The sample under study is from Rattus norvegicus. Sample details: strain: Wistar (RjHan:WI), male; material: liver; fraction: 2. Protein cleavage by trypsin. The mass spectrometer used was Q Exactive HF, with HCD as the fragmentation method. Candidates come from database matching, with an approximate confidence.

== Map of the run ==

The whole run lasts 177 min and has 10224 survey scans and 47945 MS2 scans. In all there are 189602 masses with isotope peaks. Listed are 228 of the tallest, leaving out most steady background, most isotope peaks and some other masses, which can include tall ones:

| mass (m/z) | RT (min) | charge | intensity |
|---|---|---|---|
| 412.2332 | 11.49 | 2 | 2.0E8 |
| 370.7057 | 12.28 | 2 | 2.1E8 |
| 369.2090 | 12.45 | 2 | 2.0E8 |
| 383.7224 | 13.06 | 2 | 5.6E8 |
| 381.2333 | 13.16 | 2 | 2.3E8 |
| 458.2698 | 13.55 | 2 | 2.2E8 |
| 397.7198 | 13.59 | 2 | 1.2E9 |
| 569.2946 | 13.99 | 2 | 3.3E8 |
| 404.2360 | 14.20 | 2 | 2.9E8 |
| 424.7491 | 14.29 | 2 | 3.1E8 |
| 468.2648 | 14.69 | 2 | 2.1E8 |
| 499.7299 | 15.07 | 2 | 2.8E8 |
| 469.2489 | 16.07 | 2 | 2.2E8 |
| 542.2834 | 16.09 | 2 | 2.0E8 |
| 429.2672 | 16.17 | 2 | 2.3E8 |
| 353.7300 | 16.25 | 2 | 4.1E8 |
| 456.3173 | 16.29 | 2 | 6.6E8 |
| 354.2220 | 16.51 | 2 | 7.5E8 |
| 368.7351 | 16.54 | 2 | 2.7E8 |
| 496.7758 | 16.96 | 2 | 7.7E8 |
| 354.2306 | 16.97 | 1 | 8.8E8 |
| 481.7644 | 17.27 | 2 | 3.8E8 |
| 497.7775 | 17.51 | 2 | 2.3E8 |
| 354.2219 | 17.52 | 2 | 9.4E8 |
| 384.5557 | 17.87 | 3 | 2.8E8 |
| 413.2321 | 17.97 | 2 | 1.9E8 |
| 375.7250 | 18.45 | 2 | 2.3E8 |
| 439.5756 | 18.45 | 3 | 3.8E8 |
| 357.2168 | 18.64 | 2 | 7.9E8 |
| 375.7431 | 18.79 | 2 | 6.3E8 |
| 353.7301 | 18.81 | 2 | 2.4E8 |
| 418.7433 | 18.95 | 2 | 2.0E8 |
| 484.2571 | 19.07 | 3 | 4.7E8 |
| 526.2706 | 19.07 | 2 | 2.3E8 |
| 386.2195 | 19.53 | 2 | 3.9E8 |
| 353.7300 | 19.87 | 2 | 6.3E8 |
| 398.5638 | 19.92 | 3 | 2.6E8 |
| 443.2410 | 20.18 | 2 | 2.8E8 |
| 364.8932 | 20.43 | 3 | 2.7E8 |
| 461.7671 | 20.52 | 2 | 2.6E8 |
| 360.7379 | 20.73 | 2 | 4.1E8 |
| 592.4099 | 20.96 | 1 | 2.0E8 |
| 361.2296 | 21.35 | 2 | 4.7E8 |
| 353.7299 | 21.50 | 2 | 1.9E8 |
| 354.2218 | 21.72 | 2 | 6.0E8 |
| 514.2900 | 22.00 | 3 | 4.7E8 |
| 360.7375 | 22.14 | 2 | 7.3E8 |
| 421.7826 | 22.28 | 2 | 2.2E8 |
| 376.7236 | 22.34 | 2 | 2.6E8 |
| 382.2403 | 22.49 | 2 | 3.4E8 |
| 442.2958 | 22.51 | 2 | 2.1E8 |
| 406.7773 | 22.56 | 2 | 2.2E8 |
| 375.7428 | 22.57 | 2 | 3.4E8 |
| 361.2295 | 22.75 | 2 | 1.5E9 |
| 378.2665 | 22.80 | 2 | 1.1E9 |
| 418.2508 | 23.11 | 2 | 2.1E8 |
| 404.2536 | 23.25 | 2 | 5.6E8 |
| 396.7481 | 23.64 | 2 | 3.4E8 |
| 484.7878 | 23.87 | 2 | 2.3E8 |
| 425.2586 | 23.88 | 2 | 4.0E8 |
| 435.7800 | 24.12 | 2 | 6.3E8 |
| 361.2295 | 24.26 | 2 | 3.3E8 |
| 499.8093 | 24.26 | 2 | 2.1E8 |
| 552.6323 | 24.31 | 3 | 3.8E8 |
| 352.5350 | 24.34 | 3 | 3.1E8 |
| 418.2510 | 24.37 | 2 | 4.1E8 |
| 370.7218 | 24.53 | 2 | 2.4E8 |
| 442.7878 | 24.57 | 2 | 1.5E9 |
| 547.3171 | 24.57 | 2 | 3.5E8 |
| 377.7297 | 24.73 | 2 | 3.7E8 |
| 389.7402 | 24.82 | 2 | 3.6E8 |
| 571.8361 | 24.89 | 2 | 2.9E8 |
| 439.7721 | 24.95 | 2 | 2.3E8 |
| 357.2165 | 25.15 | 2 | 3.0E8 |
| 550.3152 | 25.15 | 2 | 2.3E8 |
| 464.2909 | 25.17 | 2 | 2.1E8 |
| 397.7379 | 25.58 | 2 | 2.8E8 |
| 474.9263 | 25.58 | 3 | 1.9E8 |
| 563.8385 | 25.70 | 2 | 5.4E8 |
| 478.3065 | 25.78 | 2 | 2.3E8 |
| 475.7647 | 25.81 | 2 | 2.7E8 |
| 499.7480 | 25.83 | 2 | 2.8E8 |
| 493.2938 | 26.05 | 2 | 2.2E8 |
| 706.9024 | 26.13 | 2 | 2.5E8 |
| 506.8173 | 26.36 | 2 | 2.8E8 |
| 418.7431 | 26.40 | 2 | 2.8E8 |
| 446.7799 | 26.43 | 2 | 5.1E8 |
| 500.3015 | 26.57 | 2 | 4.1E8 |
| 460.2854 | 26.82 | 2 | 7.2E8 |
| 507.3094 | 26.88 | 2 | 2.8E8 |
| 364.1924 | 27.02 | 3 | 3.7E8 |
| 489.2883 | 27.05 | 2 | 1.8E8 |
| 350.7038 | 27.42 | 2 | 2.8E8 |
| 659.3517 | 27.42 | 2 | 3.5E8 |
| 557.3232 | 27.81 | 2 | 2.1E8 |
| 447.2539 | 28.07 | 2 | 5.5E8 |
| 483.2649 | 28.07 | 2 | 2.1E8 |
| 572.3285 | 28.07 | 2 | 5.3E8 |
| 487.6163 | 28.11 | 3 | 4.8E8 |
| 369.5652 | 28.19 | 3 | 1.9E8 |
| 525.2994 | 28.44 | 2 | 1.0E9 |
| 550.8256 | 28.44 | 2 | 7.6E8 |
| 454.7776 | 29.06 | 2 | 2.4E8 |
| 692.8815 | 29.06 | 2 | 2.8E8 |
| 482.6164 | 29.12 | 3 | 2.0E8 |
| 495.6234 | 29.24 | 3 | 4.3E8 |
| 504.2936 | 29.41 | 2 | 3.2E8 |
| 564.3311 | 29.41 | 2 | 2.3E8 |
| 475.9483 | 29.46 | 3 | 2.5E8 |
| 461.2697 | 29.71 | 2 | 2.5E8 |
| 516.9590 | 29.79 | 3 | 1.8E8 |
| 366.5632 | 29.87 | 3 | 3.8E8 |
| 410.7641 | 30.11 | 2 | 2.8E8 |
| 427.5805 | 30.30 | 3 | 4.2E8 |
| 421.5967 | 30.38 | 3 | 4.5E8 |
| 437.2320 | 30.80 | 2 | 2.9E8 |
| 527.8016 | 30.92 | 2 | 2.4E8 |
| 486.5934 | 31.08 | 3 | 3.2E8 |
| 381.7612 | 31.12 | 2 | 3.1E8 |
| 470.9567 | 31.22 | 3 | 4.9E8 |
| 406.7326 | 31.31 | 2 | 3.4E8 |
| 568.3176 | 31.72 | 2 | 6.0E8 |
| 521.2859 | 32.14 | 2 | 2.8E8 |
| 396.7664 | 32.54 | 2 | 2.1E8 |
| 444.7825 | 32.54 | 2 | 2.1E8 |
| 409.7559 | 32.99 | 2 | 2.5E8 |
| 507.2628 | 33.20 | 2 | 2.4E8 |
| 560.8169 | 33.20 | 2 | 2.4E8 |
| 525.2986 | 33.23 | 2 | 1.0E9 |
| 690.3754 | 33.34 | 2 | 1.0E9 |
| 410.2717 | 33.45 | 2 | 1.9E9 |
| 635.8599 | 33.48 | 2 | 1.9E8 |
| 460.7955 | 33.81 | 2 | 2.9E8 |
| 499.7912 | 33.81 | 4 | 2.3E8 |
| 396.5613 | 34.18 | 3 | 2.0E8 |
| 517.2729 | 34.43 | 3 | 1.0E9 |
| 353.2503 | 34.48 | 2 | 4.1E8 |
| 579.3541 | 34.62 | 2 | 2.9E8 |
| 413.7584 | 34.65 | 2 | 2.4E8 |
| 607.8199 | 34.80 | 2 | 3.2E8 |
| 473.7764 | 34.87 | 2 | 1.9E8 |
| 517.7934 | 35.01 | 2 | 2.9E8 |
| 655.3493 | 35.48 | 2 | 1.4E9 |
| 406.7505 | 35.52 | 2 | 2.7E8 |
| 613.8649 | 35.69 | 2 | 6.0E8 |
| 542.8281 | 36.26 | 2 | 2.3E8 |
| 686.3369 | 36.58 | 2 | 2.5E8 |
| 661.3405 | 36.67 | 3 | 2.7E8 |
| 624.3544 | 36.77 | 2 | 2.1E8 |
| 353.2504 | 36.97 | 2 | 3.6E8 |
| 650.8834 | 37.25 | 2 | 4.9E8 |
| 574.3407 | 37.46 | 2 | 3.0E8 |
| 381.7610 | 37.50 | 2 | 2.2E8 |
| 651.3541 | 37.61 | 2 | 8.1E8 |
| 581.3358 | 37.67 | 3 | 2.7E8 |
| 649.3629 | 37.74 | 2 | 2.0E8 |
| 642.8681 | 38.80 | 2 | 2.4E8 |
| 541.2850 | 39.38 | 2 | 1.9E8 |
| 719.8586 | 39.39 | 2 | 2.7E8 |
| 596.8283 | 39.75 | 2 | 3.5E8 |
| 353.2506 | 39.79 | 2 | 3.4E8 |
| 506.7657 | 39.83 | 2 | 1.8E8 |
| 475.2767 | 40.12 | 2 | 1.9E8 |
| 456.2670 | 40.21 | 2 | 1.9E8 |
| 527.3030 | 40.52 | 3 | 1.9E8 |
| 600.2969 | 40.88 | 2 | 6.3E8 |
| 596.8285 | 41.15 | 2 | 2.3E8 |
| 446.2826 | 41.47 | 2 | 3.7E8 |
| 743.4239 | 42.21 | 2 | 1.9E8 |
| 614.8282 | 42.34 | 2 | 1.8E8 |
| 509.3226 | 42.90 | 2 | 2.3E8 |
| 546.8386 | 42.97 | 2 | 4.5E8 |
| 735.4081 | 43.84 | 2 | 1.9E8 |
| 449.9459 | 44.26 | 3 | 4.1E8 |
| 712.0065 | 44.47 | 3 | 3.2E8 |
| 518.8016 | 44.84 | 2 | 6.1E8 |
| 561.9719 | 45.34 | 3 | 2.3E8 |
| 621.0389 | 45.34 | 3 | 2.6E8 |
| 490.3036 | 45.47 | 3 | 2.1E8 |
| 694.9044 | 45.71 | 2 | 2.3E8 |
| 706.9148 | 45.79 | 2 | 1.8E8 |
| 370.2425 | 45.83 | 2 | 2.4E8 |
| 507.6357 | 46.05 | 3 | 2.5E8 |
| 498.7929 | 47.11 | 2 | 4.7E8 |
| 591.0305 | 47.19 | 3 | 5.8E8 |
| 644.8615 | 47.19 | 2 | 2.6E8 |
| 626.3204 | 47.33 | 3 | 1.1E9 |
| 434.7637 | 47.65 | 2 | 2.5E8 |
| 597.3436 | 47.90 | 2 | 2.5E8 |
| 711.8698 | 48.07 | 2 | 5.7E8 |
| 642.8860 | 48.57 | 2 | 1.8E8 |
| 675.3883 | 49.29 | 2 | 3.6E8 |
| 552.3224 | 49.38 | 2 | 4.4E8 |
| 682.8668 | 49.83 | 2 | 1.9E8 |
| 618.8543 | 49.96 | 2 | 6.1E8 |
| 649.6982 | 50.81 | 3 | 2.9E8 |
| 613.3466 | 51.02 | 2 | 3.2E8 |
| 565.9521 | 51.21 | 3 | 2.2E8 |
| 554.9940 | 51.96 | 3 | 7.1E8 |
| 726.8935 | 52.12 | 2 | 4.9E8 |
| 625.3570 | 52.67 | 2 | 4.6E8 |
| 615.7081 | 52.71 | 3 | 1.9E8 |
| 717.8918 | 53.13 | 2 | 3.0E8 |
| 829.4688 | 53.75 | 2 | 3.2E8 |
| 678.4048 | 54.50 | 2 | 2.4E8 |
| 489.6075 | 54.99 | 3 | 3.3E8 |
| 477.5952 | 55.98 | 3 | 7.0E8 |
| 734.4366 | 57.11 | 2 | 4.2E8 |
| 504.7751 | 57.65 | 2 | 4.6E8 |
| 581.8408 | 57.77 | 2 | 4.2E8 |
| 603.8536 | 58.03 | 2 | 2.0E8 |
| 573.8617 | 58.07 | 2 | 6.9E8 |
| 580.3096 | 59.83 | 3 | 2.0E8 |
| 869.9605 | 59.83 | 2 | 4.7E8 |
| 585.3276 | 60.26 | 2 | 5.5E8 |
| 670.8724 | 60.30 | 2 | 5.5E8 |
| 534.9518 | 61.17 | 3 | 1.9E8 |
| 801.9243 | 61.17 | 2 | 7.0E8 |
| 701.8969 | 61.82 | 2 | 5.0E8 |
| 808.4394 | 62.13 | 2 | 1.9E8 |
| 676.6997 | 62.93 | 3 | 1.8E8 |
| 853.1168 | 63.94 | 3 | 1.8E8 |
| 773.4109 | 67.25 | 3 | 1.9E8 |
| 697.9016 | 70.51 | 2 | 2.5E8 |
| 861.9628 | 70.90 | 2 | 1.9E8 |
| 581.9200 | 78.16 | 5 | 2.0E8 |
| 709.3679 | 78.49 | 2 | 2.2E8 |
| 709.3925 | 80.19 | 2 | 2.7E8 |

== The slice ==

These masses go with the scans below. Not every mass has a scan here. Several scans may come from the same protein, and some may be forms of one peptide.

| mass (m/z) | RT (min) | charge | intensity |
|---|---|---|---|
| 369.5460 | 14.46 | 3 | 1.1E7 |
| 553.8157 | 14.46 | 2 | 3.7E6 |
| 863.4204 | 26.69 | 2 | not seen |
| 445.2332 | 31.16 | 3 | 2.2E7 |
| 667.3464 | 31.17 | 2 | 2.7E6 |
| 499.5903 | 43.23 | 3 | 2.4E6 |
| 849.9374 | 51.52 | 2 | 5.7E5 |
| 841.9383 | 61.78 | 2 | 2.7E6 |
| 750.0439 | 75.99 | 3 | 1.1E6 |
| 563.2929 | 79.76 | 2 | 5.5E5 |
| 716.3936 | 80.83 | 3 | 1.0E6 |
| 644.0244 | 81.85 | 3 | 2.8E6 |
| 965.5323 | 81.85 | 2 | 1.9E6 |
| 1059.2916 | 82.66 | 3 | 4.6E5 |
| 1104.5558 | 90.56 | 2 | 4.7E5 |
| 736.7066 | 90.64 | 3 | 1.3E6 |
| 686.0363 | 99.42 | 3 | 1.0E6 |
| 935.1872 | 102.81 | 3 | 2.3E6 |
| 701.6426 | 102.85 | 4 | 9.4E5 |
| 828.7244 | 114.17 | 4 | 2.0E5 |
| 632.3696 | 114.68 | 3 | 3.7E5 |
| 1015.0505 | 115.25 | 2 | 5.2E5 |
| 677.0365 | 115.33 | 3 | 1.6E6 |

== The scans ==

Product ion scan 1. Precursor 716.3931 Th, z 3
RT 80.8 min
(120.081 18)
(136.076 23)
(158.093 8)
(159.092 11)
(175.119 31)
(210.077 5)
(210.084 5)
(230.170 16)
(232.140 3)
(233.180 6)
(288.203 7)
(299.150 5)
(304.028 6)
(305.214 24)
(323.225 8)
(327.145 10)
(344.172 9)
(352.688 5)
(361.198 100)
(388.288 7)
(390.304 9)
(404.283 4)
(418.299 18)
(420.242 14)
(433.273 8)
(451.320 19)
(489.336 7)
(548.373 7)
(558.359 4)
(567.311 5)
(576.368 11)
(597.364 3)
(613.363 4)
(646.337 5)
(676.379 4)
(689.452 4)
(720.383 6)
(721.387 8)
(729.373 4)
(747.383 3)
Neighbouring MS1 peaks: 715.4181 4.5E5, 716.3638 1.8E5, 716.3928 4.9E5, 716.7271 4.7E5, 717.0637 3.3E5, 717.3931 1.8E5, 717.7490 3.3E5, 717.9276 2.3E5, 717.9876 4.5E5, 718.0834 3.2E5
Likeliest peptide: [+304.2071]-LASIYEK[+304.2071]EEDWR - very strong, 99%
Source protein: COP9 signalosome complex subunit 4 (Cops4, Q68FS2)
Peak annotations: 361.198 is y2, 175.119 is y1, 305.214 is whole tag, 136.076 is immonium Y, 418.299 is b1, 159.092 is immonium W, 576.368 is b3, 344.172 is y2-NH3, 390.304 is a1, 158.093 is y1-NH3, 548.373 is a3, 489.336 is b2, 558.359 is b3-H2O, 689.452 is b4

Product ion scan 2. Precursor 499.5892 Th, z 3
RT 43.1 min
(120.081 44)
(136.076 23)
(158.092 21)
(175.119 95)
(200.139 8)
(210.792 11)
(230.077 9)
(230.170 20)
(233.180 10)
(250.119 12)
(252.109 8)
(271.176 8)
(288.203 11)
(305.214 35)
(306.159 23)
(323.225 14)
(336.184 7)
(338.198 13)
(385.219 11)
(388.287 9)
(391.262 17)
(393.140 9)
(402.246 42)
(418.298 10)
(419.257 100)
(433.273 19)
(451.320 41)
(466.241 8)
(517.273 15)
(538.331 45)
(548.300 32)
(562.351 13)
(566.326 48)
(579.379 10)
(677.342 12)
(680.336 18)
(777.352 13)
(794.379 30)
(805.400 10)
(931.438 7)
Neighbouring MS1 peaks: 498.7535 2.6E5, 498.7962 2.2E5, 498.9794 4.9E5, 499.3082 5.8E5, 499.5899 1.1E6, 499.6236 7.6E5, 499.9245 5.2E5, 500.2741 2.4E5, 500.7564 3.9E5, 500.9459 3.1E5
Likeliest peptide: [+304.2071]-NFHNYDNLR - very strong, 99%
Source protein: Glutaminase liver isoform, mitochondrial (Gls2, P28492) (or a close relative)
Peak annotations: 419.257 is b1, 175.119 is y1, 566.326 is b2, 538.331 is a2, 120.081 is immonium F, 402.246 is y3, 305.214 is whole tag, 794.379 is y6, 136.076 is immonium Y, 158.092 is y1-NH3, 680.336 is y5, 391.262 is a1, 517.273 is y4, 777.352 is y6-NH3, 288.203 is y2, 385.219 is y3-NH3, 230.077 is internal-DN, 393.140 is internal-NYD, 271.176 is y2-NH3, 252.109 is internal-HN, 931.438 is y7

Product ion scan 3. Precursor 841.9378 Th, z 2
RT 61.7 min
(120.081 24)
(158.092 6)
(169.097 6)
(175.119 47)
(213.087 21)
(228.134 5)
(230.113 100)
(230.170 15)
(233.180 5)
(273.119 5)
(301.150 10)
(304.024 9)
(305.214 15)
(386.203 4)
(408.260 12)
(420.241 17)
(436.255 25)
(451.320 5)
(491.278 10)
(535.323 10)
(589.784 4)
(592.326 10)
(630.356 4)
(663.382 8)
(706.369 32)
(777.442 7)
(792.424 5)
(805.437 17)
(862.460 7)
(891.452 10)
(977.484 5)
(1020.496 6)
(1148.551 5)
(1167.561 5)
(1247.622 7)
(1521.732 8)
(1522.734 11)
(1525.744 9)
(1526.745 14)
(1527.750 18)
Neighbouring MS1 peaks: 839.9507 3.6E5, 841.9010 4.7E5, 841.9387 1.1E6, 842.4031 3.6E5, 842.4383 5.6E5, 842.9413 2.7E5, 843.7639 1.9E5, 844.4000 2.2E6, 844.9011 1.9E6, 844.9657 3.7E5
Likeliest peptide: [+304.2071]-MVQESSSGGLLDR - very strong, 99%
Source protein: Glutaminase liver isoform, mitochondrial (Gls2, P28492)
Peak annotations: 175.119 is y1, 436.255 is b1, 305.214 is whole tag, 408.260 is a1, 891.452 is y9, 535.323 is b2, 663.382 is b3, 1247.622 is y12, 158.092 is y1-NH3, 1020.496 is y10, 792.424 is b4, 273.119 is y2-NH3, 1148.551 is y11, 1167.561 is b9, 228.134 is internal-GGL, 386.203 is y3-NH3, 630.356 is y6

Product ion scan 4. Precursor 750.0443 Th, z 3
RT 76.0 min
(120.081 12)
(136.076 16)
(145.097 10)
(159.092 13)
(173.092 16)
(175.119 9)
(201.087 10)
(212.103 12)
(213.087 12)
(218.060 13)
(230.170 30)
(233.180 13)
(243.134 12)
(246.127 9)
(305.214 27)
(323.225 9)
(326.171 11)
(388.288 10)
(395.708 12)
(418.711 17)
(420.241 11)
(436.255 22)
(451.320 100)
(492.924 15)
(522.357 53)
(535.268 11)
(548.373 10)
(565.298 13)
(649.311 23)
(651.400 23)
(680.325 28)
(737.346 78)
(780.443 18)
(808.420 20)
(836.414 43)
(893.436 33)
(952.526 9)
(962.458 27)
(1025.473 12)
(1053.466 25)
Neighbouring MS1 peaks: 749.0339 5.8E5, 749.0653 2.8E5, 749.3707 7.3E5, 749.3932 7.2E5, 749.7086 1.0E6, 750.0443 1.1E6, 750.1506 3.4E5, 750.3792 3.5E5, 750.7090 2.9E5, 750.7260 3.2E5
Likeliest peptide: not identified

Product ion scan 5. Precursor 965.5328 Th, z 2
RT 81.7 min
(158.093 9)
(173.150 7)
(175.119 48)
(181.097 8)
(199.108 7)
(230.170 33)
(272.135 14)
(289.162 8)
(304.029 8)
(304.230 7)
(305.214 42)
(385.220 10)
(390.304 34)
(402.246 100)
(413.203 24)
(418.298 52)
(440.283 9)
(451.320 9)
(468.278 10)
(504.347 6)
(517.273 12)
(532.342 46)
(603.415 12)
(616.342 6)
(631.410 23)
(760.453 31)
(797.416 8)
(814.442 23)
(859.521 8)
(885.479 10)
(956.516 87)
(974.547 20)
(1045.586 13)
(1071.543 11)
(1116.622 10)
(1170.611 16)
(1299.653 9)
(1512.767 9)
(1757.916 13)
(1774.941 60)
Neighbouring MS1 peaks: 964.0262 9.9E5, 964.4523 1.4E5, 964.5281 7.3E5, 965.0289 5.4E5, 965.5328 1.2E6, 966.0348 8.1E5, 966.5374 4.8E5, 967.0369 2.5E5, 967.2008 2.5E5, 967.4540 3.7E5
Likeliest peptide: [+304.2071]-LNVEVDAAPTVDLNR - very strong, 99%
Peak annotations: 402.246 is y3, 956.516 is y9, 418.298 is b1, 175.119 is y1, 532.342 is b2, 305.214 is whole tag, 390.304 is a1, 760.453 is b4, 413.203 is internal-PTVD, 814.442 is y7, 631.410 is b3, 974.547 is b6, 1170.611 is y11, 272.135 is y2-NH3, 1045.586 is b7, 603.415 is a3, 517.273 is y4, 1071.543 is y10, 885.479 is y8, 385.220 is y3-NH3, 1116.622 is b8, 1512.767 is y14, 158.093 is y1-NH3, 1299.653 is y12, 797.416 is y7-NH3, 859.521 is b5, 181.097 is internal-PT-H2O, 289.162 is y2, 199.108 is internal-PT, 504.347 is a2, 616.342 is y5

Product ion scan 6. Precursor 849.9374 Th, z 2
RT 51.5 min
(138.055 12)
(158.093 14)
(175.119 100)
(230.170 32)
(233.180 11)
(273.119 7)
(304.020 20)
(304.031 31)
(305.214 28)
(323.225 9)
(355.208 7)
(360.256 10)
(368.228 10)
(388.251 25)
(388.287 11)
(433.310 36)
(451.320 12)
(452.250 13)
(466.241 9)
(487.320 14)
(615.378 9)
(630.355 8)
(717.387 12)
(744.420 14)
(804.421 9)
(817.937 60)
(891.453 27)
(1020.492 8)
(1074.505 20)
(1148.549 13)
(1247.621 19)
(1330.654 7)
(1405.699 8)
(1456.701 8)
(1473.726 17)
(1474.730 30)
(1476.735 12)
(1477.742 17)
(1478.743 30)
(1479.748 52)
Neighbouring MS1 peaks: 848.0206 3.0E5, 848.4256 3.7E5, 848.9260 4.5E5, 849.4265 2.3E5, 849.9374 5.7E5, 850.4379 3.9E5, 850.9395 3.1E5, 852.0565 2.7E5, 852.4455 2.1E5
Compared with scan 3, this peptide measures about 16.00 Da heavier. Recurring here: scan 3's y1, y6, y9, y10, y11 and y12. Shifted by that mass: scan 3's b1 to 452.250.
Likeliest peptide: [+304.2071]-M[+15.9949]VQESSSGGLLDR - very strong, 99%
Source protein: Glutaminase liver isoform, mitochondrial (Gls2, P28492)
Peak annotations: 175.119 is y1, 817.937 is precursor-CH4SO^2+, 305.214 is whole tag, 891.453 is y9, 1247.621 is y12, 744.420 is b4-CH4SO, 158.093 is y1-NH3, 487.320 is b2-CH4SO, 1148.549 is y11, 452.250 is b1, 717.387 is y7, 804.421 is y8, 615.378 is b3-CH4SO, 630.355 is y6, 1020.492 is y10, 273.119 is y2-NH3

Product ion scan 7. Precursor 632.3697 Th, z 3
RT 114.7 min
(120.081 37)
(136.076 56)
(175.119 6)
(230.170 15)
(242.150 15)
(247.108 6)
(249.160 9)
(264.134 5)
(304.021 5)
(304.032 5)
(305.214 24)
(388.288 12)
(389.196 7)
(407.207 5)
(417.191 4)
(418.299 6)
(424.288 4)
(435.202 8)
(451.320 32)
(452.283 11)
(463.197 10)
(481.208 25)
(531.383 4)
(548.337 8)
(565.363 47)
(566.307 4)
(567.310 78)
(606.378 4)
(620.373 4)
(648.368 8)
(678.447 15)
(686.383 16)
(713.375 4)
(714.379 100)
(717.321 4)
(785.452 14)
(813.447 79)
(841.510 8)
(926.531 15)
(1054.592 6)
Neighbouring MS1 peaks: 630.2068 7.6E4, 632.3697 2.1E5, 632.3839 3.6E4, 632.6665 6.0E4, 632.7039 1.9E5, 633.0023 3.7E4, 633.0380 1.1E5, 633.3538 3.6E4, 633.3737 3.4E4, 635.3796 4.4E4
Likeliest peptide: [+304.2071]-FDFVLQYLNK[+304.2071] - very strong, 99%
Source protein: Glutaminase liver isoform, mitochondrial (Gls2, P28492)
Peak annotations: 714.379 is b3, 813.447 is b4, 567.310 is b2, 136.076 is immonium Y, 565.363 is y2, 120.081 is immonium F, 451.320 is y1, 305.214 is whole tag, 686.383 is a3, 242.150 is internal-LQ, 678.447 is y3, 926.531 is b5, 785.452 is a4, 452.283 is b1, 548.337 is y2-NH3, 841.510 is y4, 1054.592 is b6, 424.288 is a1

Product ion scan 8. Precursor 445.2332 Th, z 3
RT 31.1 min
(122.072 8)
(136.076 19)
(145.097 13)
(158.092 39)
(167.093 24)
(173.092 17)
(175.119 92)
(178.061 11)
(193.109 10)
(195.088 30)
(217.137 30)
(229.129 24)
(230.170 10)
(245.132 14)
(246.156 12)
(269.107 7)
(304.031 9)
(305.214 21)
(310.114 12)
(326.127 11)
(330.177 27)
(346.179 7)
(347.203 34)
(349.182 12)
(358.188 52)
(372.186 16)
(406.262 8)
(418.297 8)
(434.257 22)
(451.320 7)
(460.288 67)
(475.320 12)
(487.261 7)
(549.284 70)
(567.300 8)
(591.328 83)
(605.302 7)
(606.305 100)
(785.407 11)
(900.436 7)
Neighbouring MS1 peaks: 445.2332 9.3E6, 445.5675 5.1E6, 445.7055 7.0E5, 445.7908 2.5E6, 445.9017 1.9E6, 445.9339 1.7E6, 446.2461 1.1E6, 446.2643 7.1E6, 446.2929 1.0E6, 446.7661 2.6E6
Likeliest peptide: [+304.2071]-EDGHMITAR - very strong, 99%
Source protein: Mitochondrial amidoxime reducing component 2 (Mtarc2, O88994)
Peak annotations: 606.305 is b3, 175.119 is y1, 591.328 is y5, 549.284 is b2, 460.288 is y4, 158.092 is y1-NH3, 347.203 is y3, 195.088 is internal-GH, 217.137 is internal-MI-CO, 330.177 is y3-NH3, 167.093 is internal-GH-CO, 229.129 is y2-NH3, 434.257 is b1, 305.214 is whole tag, 173.092 is internal-TA, 372.186 is b4^2+, 245.132 is internal-MI, 145.097 is internal-TA-CO, 246.156 is y2, 310.114 is internal-DGH, 785.407 is y7, 326.127 is internal-GHM, 406.262 is a1, 346.179 is internal-MIT, 900.436 is y8, 269.107 is internal-HM

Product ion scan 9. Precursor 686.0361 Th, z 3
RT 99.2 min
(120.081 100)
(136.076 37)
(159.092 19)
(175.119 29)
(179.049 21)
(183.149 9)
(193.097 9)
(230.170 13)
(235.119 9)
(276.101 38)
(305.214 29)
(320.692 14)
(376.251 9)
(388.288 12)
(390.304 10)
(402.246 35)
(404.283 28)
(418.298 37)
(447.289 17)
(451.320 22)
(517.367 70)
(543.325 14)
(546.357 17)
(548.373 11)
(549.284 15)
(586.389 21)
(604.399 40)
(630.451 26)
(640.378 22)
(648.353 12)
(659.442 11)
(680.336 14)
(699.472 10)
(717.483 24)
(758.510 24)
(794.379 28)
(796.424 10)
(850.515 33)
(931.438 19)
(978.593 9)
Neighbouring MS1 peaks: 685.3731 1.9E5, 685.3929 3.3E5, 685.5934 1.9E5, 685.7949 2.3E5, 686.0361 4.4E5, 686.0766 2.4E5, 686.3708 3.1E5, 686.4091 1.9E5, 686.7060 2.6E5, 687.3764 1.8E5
Against scan 2, the neutral mass is about 559.34 Da heavier. Recurring here: scan 2's y1, y3, y5, y6 and y7. Shifted by that mass: that scan's b1 to 978.593 (b6 here).
Likeliest peptide: [+304.2071]-LVSLFNFHNYDNLR - very strong, 99%
Source protein: Glutaminase liver isoform, mitochondrial (Gls2, P28492)
Peak annotations: 120.081 is immonium F, 517.367 is b2, 604.399 is b3, 136.076 is immonium Y, 418.298 is b1, 402.246 is y3, 305.214 is whole tag, 175.119 is y1, 794.379 is y6, 717.483 is b4, 586.389 is b3-H2O, 931.438 is y7, 680.336 is y5, 699.472 is b4-H2O, 390.304 is a1, 978.593 is b6
Likely interfering peptide: [+304.2071]-VLIQVGYEPLPPTIGR [z=3] - 543.325 is y5, 630.451 is b3, 640.378 is y6, 758.510 is b4, 850.515 is y8

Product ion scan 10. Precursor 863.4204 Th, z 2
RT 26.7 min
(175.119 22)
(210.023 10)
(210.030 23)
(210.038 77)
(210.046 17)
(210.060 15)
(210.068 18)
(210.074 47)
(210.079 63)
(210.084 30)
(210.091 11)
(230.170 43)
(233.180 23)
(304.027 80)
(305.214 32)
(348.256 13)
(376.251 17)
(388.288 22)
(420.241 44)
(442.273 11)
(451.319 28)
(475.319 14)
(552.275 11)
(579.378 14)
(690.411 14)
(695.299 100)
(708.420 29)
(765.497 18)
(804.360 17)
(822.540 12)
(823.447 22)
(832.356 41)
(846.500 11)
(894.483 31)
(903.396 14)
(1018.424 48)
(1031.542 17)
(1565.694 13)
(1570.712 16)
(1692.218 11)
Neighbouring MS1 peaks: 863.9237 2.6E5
Likeliest peptide: [+304.2071]-DC[+57.0215]DHADEQK[+304.2071] - very strong, 99%
Source protein: CCHC-type zinc finger nucleic acid binding protein (Cnbp, P62634)
Peak annotations: 695.299 is b3, 1018.424 is b6, 420.241 is b1, 832.356 is b4, 305.214 is whole tag, 894.483 is y5, 708.420 is y3, 451.319 is y1, 823.447 is y4, 804.360 is a4, 1031.542 is y6, 579.378 is y2, 903.396 is b5, 690.411 is y3-H2O, 552.275 is a2

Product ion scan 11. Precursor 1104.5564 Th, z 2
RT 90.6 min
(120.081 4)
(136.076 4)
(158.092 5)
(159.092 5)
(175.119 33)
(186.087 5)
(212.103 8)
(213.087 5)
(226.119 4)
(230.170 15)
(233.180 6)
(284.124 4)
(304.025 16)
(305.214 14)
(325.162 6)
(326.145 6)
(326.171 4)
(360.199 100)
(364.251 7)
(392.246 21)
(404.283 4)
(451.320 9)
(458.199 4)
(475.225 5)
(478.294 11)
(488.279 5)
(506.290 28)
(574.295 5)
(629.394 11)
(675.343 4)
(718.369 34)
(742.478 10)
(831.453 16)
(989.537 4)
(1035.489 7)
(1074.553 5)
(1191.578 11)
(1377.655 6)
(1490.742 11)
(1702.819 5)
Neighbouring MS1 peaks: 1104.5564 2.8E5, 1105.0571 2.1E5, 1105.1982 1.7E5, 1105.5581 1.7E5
Likeliest peptide: [+304.2071]-SNPDLWGVSLC[+57.0215]TVDGQR - very strong, 99%
Source protein: Glutaminase liver isoform, mitochondrial (Gls2, P28492)
Peak annotations: 360.199 is y3, 718.369 is b4, 175.119 is y1, 506.290 is b2, 392.246 is b1, 831.453 is b5, 305.214 is whole tag, 478.294 is a2, 1191.578 is y11, 1490.742 is y13, 212.103 is internal-NP, 1035.489 is y9, 364.251 is a1, 1377.655 is y12, 159.092 is immonium W, 1702.819 is y15, 158.092 is y1-NH3, 213.087 is internal-PD, 186.087 is internal-GQ, 488.279 is b2-H2O, 475.225 is y4, 1074.553 is b7, 574.295 is y5, 458.199 is y4-NH3, 675.343 is y6, 326.171 is internal-PDL

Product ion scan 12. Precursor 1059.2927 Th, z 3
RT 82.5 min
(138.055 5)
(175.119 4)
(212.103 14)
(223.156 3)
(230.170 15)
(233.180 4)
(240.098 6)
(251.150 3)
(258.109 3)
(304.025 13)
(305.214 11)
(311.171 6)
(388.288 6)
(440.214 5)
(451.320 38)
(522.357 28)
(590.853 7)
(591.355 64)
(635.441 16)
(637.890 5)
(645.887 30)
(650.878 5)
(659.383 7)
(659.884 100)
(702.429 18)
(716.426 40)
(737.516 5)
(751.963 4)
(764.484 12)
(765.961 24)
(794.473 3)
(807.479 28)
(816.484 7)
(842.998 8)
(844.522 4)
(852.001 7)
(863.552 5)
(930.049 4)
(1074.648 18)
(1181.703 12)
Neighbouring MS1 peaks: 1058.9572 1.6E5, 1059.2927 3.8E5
Likeliest peptide: no confident match

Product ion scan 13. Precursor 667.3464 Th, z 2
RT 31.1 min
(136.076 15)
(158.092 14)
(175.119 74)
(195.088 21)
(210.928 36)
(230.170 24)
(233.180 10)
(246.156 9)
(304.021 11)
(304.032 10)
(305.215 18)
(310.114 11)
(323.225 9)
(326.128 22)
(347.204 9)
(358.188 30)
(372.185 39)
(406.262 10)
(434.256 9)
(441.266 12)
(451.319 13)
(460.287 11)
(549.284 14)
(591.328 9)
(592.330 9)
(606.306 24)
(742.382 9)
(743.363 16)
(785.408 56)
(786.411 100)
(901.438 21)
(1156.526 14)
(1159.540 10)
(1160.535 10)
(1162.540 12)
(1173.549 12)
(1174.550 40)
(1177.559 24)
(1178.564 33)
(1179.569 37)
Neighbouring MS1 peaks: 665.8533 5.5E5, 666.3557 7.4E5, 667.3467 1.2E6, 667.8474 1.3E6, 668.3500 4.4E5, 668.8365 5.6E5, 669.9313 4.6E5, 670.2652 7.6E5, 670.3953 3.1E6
The same neutral mass as scan 8, in a different charge state and at about the same time. Recurring here: scan 8's b3, b4^2+, y1, y2, y3, y4, y5 and y7.
Likeliest peptide: [+304.2071]-EDGHMITAR - very strong, 99%
Source protein: Mitochondrial amidoxime reducing component 2 (Mtarc2, O88994)
Peak annotations: 175.119 is y1, 785.408 is y7, 372.185 is b4^2+, 606.306 is b3, 326.128 is internal-GHM, 305.215 is whole tag, 743.363 is b4, 549.284 is b2, 158.092 is y1-NH3, 460.287 is y4, 310.114 is internal-DGH, 406.262 is a1, 246.156 is y2, 434.256 is b1, 347.204 is y3, 591.328 is y5

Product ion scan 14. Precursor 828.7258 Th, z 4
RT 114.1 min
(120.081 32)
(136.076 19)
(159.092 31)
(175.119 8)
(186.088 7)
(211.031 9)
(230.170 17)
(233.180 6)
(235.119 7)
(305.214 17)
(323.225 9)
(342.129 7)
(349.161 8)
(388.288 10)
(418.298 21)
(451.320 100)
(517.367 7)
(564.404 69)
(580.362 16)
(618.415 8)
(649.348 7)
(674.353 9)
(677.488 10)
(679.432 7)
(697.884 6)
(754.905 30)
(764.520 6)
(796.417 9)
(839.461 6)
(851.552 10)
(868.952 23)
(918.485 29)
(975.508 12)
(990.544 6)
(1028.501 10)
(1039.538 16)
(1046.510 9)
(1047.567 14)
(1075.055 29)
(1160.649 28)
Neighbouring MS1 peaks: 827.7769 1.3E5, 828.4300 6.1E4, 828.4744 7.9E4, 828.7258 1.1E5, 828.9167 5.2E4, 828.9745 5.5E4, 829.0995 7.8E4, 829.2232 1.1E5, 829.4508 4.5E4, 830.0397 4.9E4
Likeliest peptide: [+304.2071]-LSLNEEGIPHNPMVNAGAIVVSSLIK[+304.2071] selected as M+1 - very strong, 99%
Source protein: Glutaminase liver isoform, mitochondrial (Gls2, P28492)
Peak annotations: 451.320 is y1, 564.404 is y2, 754.905 is b11^2+, 918.485 is b14^2+, 1075.055 is b18^2+, 1160.649 is b8, 868.952 is b13^2+, 418.298 is b1, 305.214 is whole tag, 1039.538 is b17^2+, 1047.567 is b7, 975.508 is b15^2+, 851.552 is y5, 677.488 is y3, 618.415 is b3, 349.161 is internal-PHN, 235.119 is internal-PH, 186.088 is internal-NA, 697.884 is b10^2+, 764.520 is y4, 990.544 is b6

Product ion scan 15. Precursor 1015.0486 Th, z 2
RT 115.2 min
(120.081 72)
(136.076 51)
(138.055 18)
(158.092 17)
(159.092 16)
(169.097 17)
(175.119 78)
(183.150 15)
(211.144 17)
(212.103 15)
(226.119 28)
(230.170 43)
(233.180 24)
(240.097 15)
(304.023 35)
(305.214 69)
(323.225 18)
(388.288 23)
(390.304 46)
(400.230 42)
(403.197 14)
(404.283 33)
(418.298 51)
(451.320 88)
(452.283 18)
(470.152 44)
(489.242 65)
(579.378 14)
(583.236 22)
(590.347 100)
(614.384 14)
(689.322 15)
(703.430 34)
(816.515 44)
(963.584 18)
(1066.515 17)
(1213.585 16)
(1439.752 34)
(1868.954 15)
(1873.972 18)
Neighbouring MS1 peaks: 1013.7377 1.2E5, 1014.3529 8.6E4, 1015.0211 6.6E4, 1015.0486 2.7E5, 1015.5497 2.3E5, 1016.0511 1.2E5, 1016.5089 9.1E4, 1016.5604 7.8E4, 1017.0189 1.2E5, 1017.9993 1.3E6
Likeliest peptide: [+304.2071]-LGDLLFYTIAEGQER - very strong, 99%
Source protein: Glutaminase liver isoform, mitochondrial (Gls2, P28492)
Peak annotations: 590.347 is b3, 175.119 is y1, 120.081 is immonium F, 305.214 is whole tag, 489.242 is y4, 136.076 is immonium Y, 418.298 is b1, 390.304 is a1, 816.515 is b5, 703.430 is b4, 1439.752 is y12, 963.584 is b6, 1066.515 is y9, 158.092 is y1-NH3, 1213.585 is y10, 689.322 is y6

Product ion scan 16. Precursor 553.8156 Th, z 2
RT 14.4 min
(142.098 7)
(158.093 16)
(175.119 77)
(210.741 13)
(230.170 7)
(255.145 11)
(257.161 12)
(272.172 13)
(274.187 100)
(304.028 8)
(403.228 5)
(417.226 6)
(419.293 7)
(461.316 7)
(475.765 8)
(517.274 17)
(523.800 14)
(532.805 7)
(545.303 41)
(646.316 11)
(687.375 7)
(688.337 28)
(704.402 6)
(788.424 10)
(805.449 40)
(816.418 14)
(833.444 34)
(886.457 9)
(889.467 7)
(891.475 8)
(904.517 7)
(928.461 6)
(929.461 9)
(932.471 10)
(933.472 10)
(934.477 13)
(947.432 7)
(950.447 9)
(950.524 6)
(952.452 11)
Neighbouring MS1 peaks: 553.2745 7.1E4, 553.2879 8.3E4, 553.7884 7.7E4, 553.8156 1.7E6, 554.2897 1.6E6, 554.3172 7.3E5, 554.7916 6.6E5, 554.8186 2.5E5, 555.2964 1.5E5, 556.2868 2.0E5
Likeliest peptide: [+304.2071]-REGGEVR - very strong, 99%
Source protein: Glutaminase liver isoform, mitochondrial (Gls2, P28492)
Peak annotations: 274.187 is y2, 175.119 is y1, 545.303 is precursor-NH3^2+, 805.449 is a5, 833.444 is b5, 517.274 is y5, 158.093 is y1-NH3, 816.418 is b5-NH3, 257.161 is y2-NH3, 646.316 is y6, 687.375 is b4-NH3, 461.316 is b1, 704.402 is b4, 417.226 is b5^2+, 403.228 is y3

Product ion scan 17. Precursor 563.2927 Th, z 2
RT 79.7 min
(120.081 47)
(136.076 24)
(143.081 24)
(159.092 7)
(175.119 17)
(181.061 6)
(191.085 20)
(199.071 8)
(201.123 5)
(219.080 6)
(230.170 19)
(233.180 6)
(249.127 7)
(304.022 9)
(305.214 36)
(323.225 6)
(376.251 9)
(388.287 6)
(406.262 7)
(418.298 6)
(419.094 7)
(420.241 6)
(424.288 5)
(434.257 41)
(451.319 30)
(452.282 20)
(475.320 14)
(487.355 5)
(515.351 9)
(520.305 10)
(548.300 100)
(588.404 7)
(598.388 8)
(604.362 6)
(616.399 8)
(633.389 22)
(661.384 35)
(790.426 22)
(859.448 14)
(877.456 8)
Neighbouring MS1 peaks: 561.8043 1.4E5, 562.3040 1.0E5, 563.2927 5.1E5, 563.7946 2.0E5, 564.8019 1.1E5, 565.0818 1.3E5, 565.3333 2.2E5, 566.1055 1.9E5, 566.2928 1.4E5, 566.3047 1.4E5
Likeliest peptide: [+304.2071]-ENLESMV - strong, 90%
Source protein: Glutaminase liver isoform, mitochondrial (Gls2, P28492)
Peak annotations: 548.300 is b2, 434.257 is b1, 305.214 is whole tag, 661.384 is b3, 790.426 is b4, 633.389 is a3, 191.085 is internal-SM-CO, 859.448 is b5-H2O, 520.305 is a2, 877.456 is b5, 406.262 is a1, 249.127 is y2, 219.080 is internal-SM

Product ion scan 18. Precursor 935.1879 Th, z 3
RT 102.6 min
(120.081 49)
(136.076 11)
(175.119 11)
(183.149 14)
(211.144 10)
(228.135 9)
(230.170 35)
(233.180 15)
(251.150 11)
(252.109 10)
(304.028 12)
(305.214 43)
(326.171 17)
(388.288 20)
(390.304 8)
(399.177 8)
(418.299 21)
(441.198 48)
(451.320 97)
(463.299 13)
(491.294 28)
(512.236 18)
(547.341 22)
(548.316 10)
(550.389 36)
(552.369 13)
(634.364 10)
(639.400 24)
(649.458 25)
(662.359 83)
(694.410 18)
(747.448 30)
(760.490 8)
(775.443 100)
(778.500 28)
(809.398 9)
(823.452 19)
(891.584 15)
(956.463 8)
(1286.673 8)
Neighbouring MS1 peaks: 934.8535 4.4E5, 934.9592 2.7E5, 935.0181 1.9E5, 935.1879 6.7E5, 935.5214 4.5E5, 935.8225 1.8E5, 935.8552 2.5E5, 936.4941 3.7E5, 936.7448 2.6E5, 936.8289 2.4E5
Likeliest peptide: [+304.2071]-WGNIPLDDAVQFNHLEVVK[+304.2071] selected as M+1 - very strong, 99%
Source protein: Glutaminase liver isoform, mitochondrial (Gls2, P28492)
Peak annotations: 775.443 is b4, 451.320 is y1, 662.359 is b3, 120.081 is immonium F, 441.198 is internal-PLDD, 305.214 is whole tag, 550.389 is y2, 747.448 is a4, 778.500 is y4, 491.294 is b1, 649.458 is y3, 512.236 is internal-PLDDA, 326.171 is internal-PLD, 891.584 is y5, 183.149 is internal-IP-CO, 463.299 is a1, 251.150 is internal-HL, 634.364 is a3, 548.316 is b2, 211.144 is internal-IP, 252.109 is internal-NH, 228.135 is internal-NI, 399.177 is internal-FNH, 1286.673 is b9, 760.490 is y4-H2O

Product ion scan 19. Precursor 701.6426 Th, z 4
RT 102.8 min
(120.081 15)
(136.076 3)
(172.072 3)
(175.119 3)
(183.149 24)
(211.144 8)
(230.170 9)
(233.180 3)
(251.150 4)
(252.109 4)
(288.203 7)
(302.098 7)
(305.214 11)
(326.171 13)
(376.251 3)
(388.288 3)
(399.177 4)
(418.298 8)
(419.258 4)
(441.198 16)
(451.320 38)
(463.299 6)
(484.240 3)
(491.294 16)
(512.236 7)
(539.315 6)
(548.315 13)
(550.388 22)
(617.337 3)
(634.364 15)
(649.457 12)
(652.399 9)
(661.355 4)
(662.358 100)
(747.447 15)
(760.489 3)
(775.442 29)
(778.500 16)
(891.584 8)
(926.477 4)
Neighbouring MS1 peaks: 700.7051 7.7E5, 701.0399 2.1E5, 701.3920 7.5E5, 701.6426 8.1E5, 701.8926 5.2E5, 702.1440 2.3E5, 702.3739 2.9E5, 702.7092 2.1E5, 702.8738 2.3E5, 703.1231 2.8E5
Likeliest peptide: [+304.2071]-WGNIPLDDAVQFNHLEVVK[+304.2071] selected as M+1 - very strong, 99%
Source protein: Glutaminase liver isoform, mitochondrial (Gls2, P28492)
Peak annotations: 662.358 is b3, 451.320 is y1, 775.442 is b4, 183.149 is internal-IP-CO, 550.388 is y2, 778.500 is y4, 491.294 is b1, 441.198 is internal-PLDD, 120.081 is immonium F, 634.364 is a3, 747.447 is a4, 548.315 is b2, 326.171 is internal-PLD, 649.457 is y3, 305.214 is whole tag, 891.584 is y5, 211.144 is internal-IP, 512.236 is internal-PLDDA, 302.098 is internal-DDA, 463.299 is a1, 399.177 is internal-FNH, 251.150 is internal-HL, 252.109 is internal-NH, 172.072 is internal-GN, 760.489 is y4-H2O

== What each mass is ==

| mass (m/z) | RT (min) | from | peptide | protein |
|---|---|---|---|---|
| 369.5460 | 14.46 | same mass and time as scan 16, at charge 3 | [+304.2071]-REGGEVR | Gls2 |
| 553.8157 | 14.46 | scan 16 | [+304.2071]-REGGEVR | Gls2 |
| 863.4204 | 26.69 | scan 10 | [+304.2071]-DC[+57.0215]DHADEQK[+304.2071] | Cnbp |
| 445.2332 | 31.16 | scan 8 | [+304.2071]-EDGHMITAR | Mtarc2 |
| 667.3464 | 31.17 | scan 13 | [+304.2071]-EDGHMITAR | Mtarc2 |
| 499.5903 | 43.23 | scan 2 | [+304.2071]-NFHNYDNLR | Gls2 (or a close relative) |
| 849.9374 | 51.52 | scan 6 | [+304.2071]-M[+15.9949]VQESSSGGLLDR | Gls2 |
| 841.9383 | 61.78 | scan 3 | [+304.2071]-MVQESSSGGLLDR | Gls2 |
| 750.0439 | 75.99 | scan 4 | unknown | - |
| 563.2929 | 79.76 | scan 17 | [+304.2071]-ENLESMV | Gls2 |
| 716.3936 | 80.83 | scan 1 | [+304.2071]-LASIYEK[+304.2071]EEDWR | Cops4 |
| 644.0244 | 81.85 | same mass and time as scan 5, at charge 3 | [+304.2071]-LNVEVDAAPTVDLNR | - |
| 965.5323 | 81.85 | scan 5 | [+304.2071]-LNVEVDAAPTVDLNR | - |
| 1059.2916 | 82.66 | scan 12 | unknown | - |
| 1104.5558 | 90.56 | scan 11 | [+304.2071]-SNPDLWGVSLC[+57.0215]TVDGQR | Gls2 |
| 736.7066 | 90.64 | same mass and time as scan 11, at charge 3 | [+304.2071]-SNPDLWGVSLC[+57.0215]TVDGQR | Gls2 |
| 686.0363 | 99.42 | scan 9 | [+304.2071]-LVSLFNFHNYDNLR | Gls2 |
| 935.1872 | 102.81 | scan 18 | [+304.2071]-WGNIPLDDAVQFNHLEVVK[+304.2071] selected as M+1 | Gls2 |
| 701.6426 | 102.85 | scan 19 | [+304.2071]-WGNIPLDDAVQFNHLEVVK[+304.2071] selected as M+1 | Gls2 |
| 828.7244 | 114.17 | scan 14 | [+304.2071]-LSLNEEGIPHNPMVNAGAIVVSSLIK[+304.2071] selected as M+1 | Gls2 |
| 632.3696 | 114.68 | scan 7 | [+304.2071]-FDFVLQYLNK[+304.2071] | Gls2 |
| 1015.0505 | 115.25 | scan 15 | [+304.2071]-LGDLLFYTIAEGQER | Gls2 |
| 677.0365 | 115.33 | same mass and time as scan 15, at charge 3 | [+304.2071]-LGDLLFYTIAEGQER | Gls2 |

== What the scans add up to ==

- Scans 2, 3, 6, 7, 9, 11, 14, 15, 16, 17, 18 and 19: 10 peptides of Glutaminase liver isoform, mitochondrial (Gls2, P28492). These scans cover residues 72-86, 118-130, 189-205, 254-279, 288-297, 454-467, 477-483, 552-570 and 596-602 of its 602 residues. 1 of the peptides could also come from a close relative.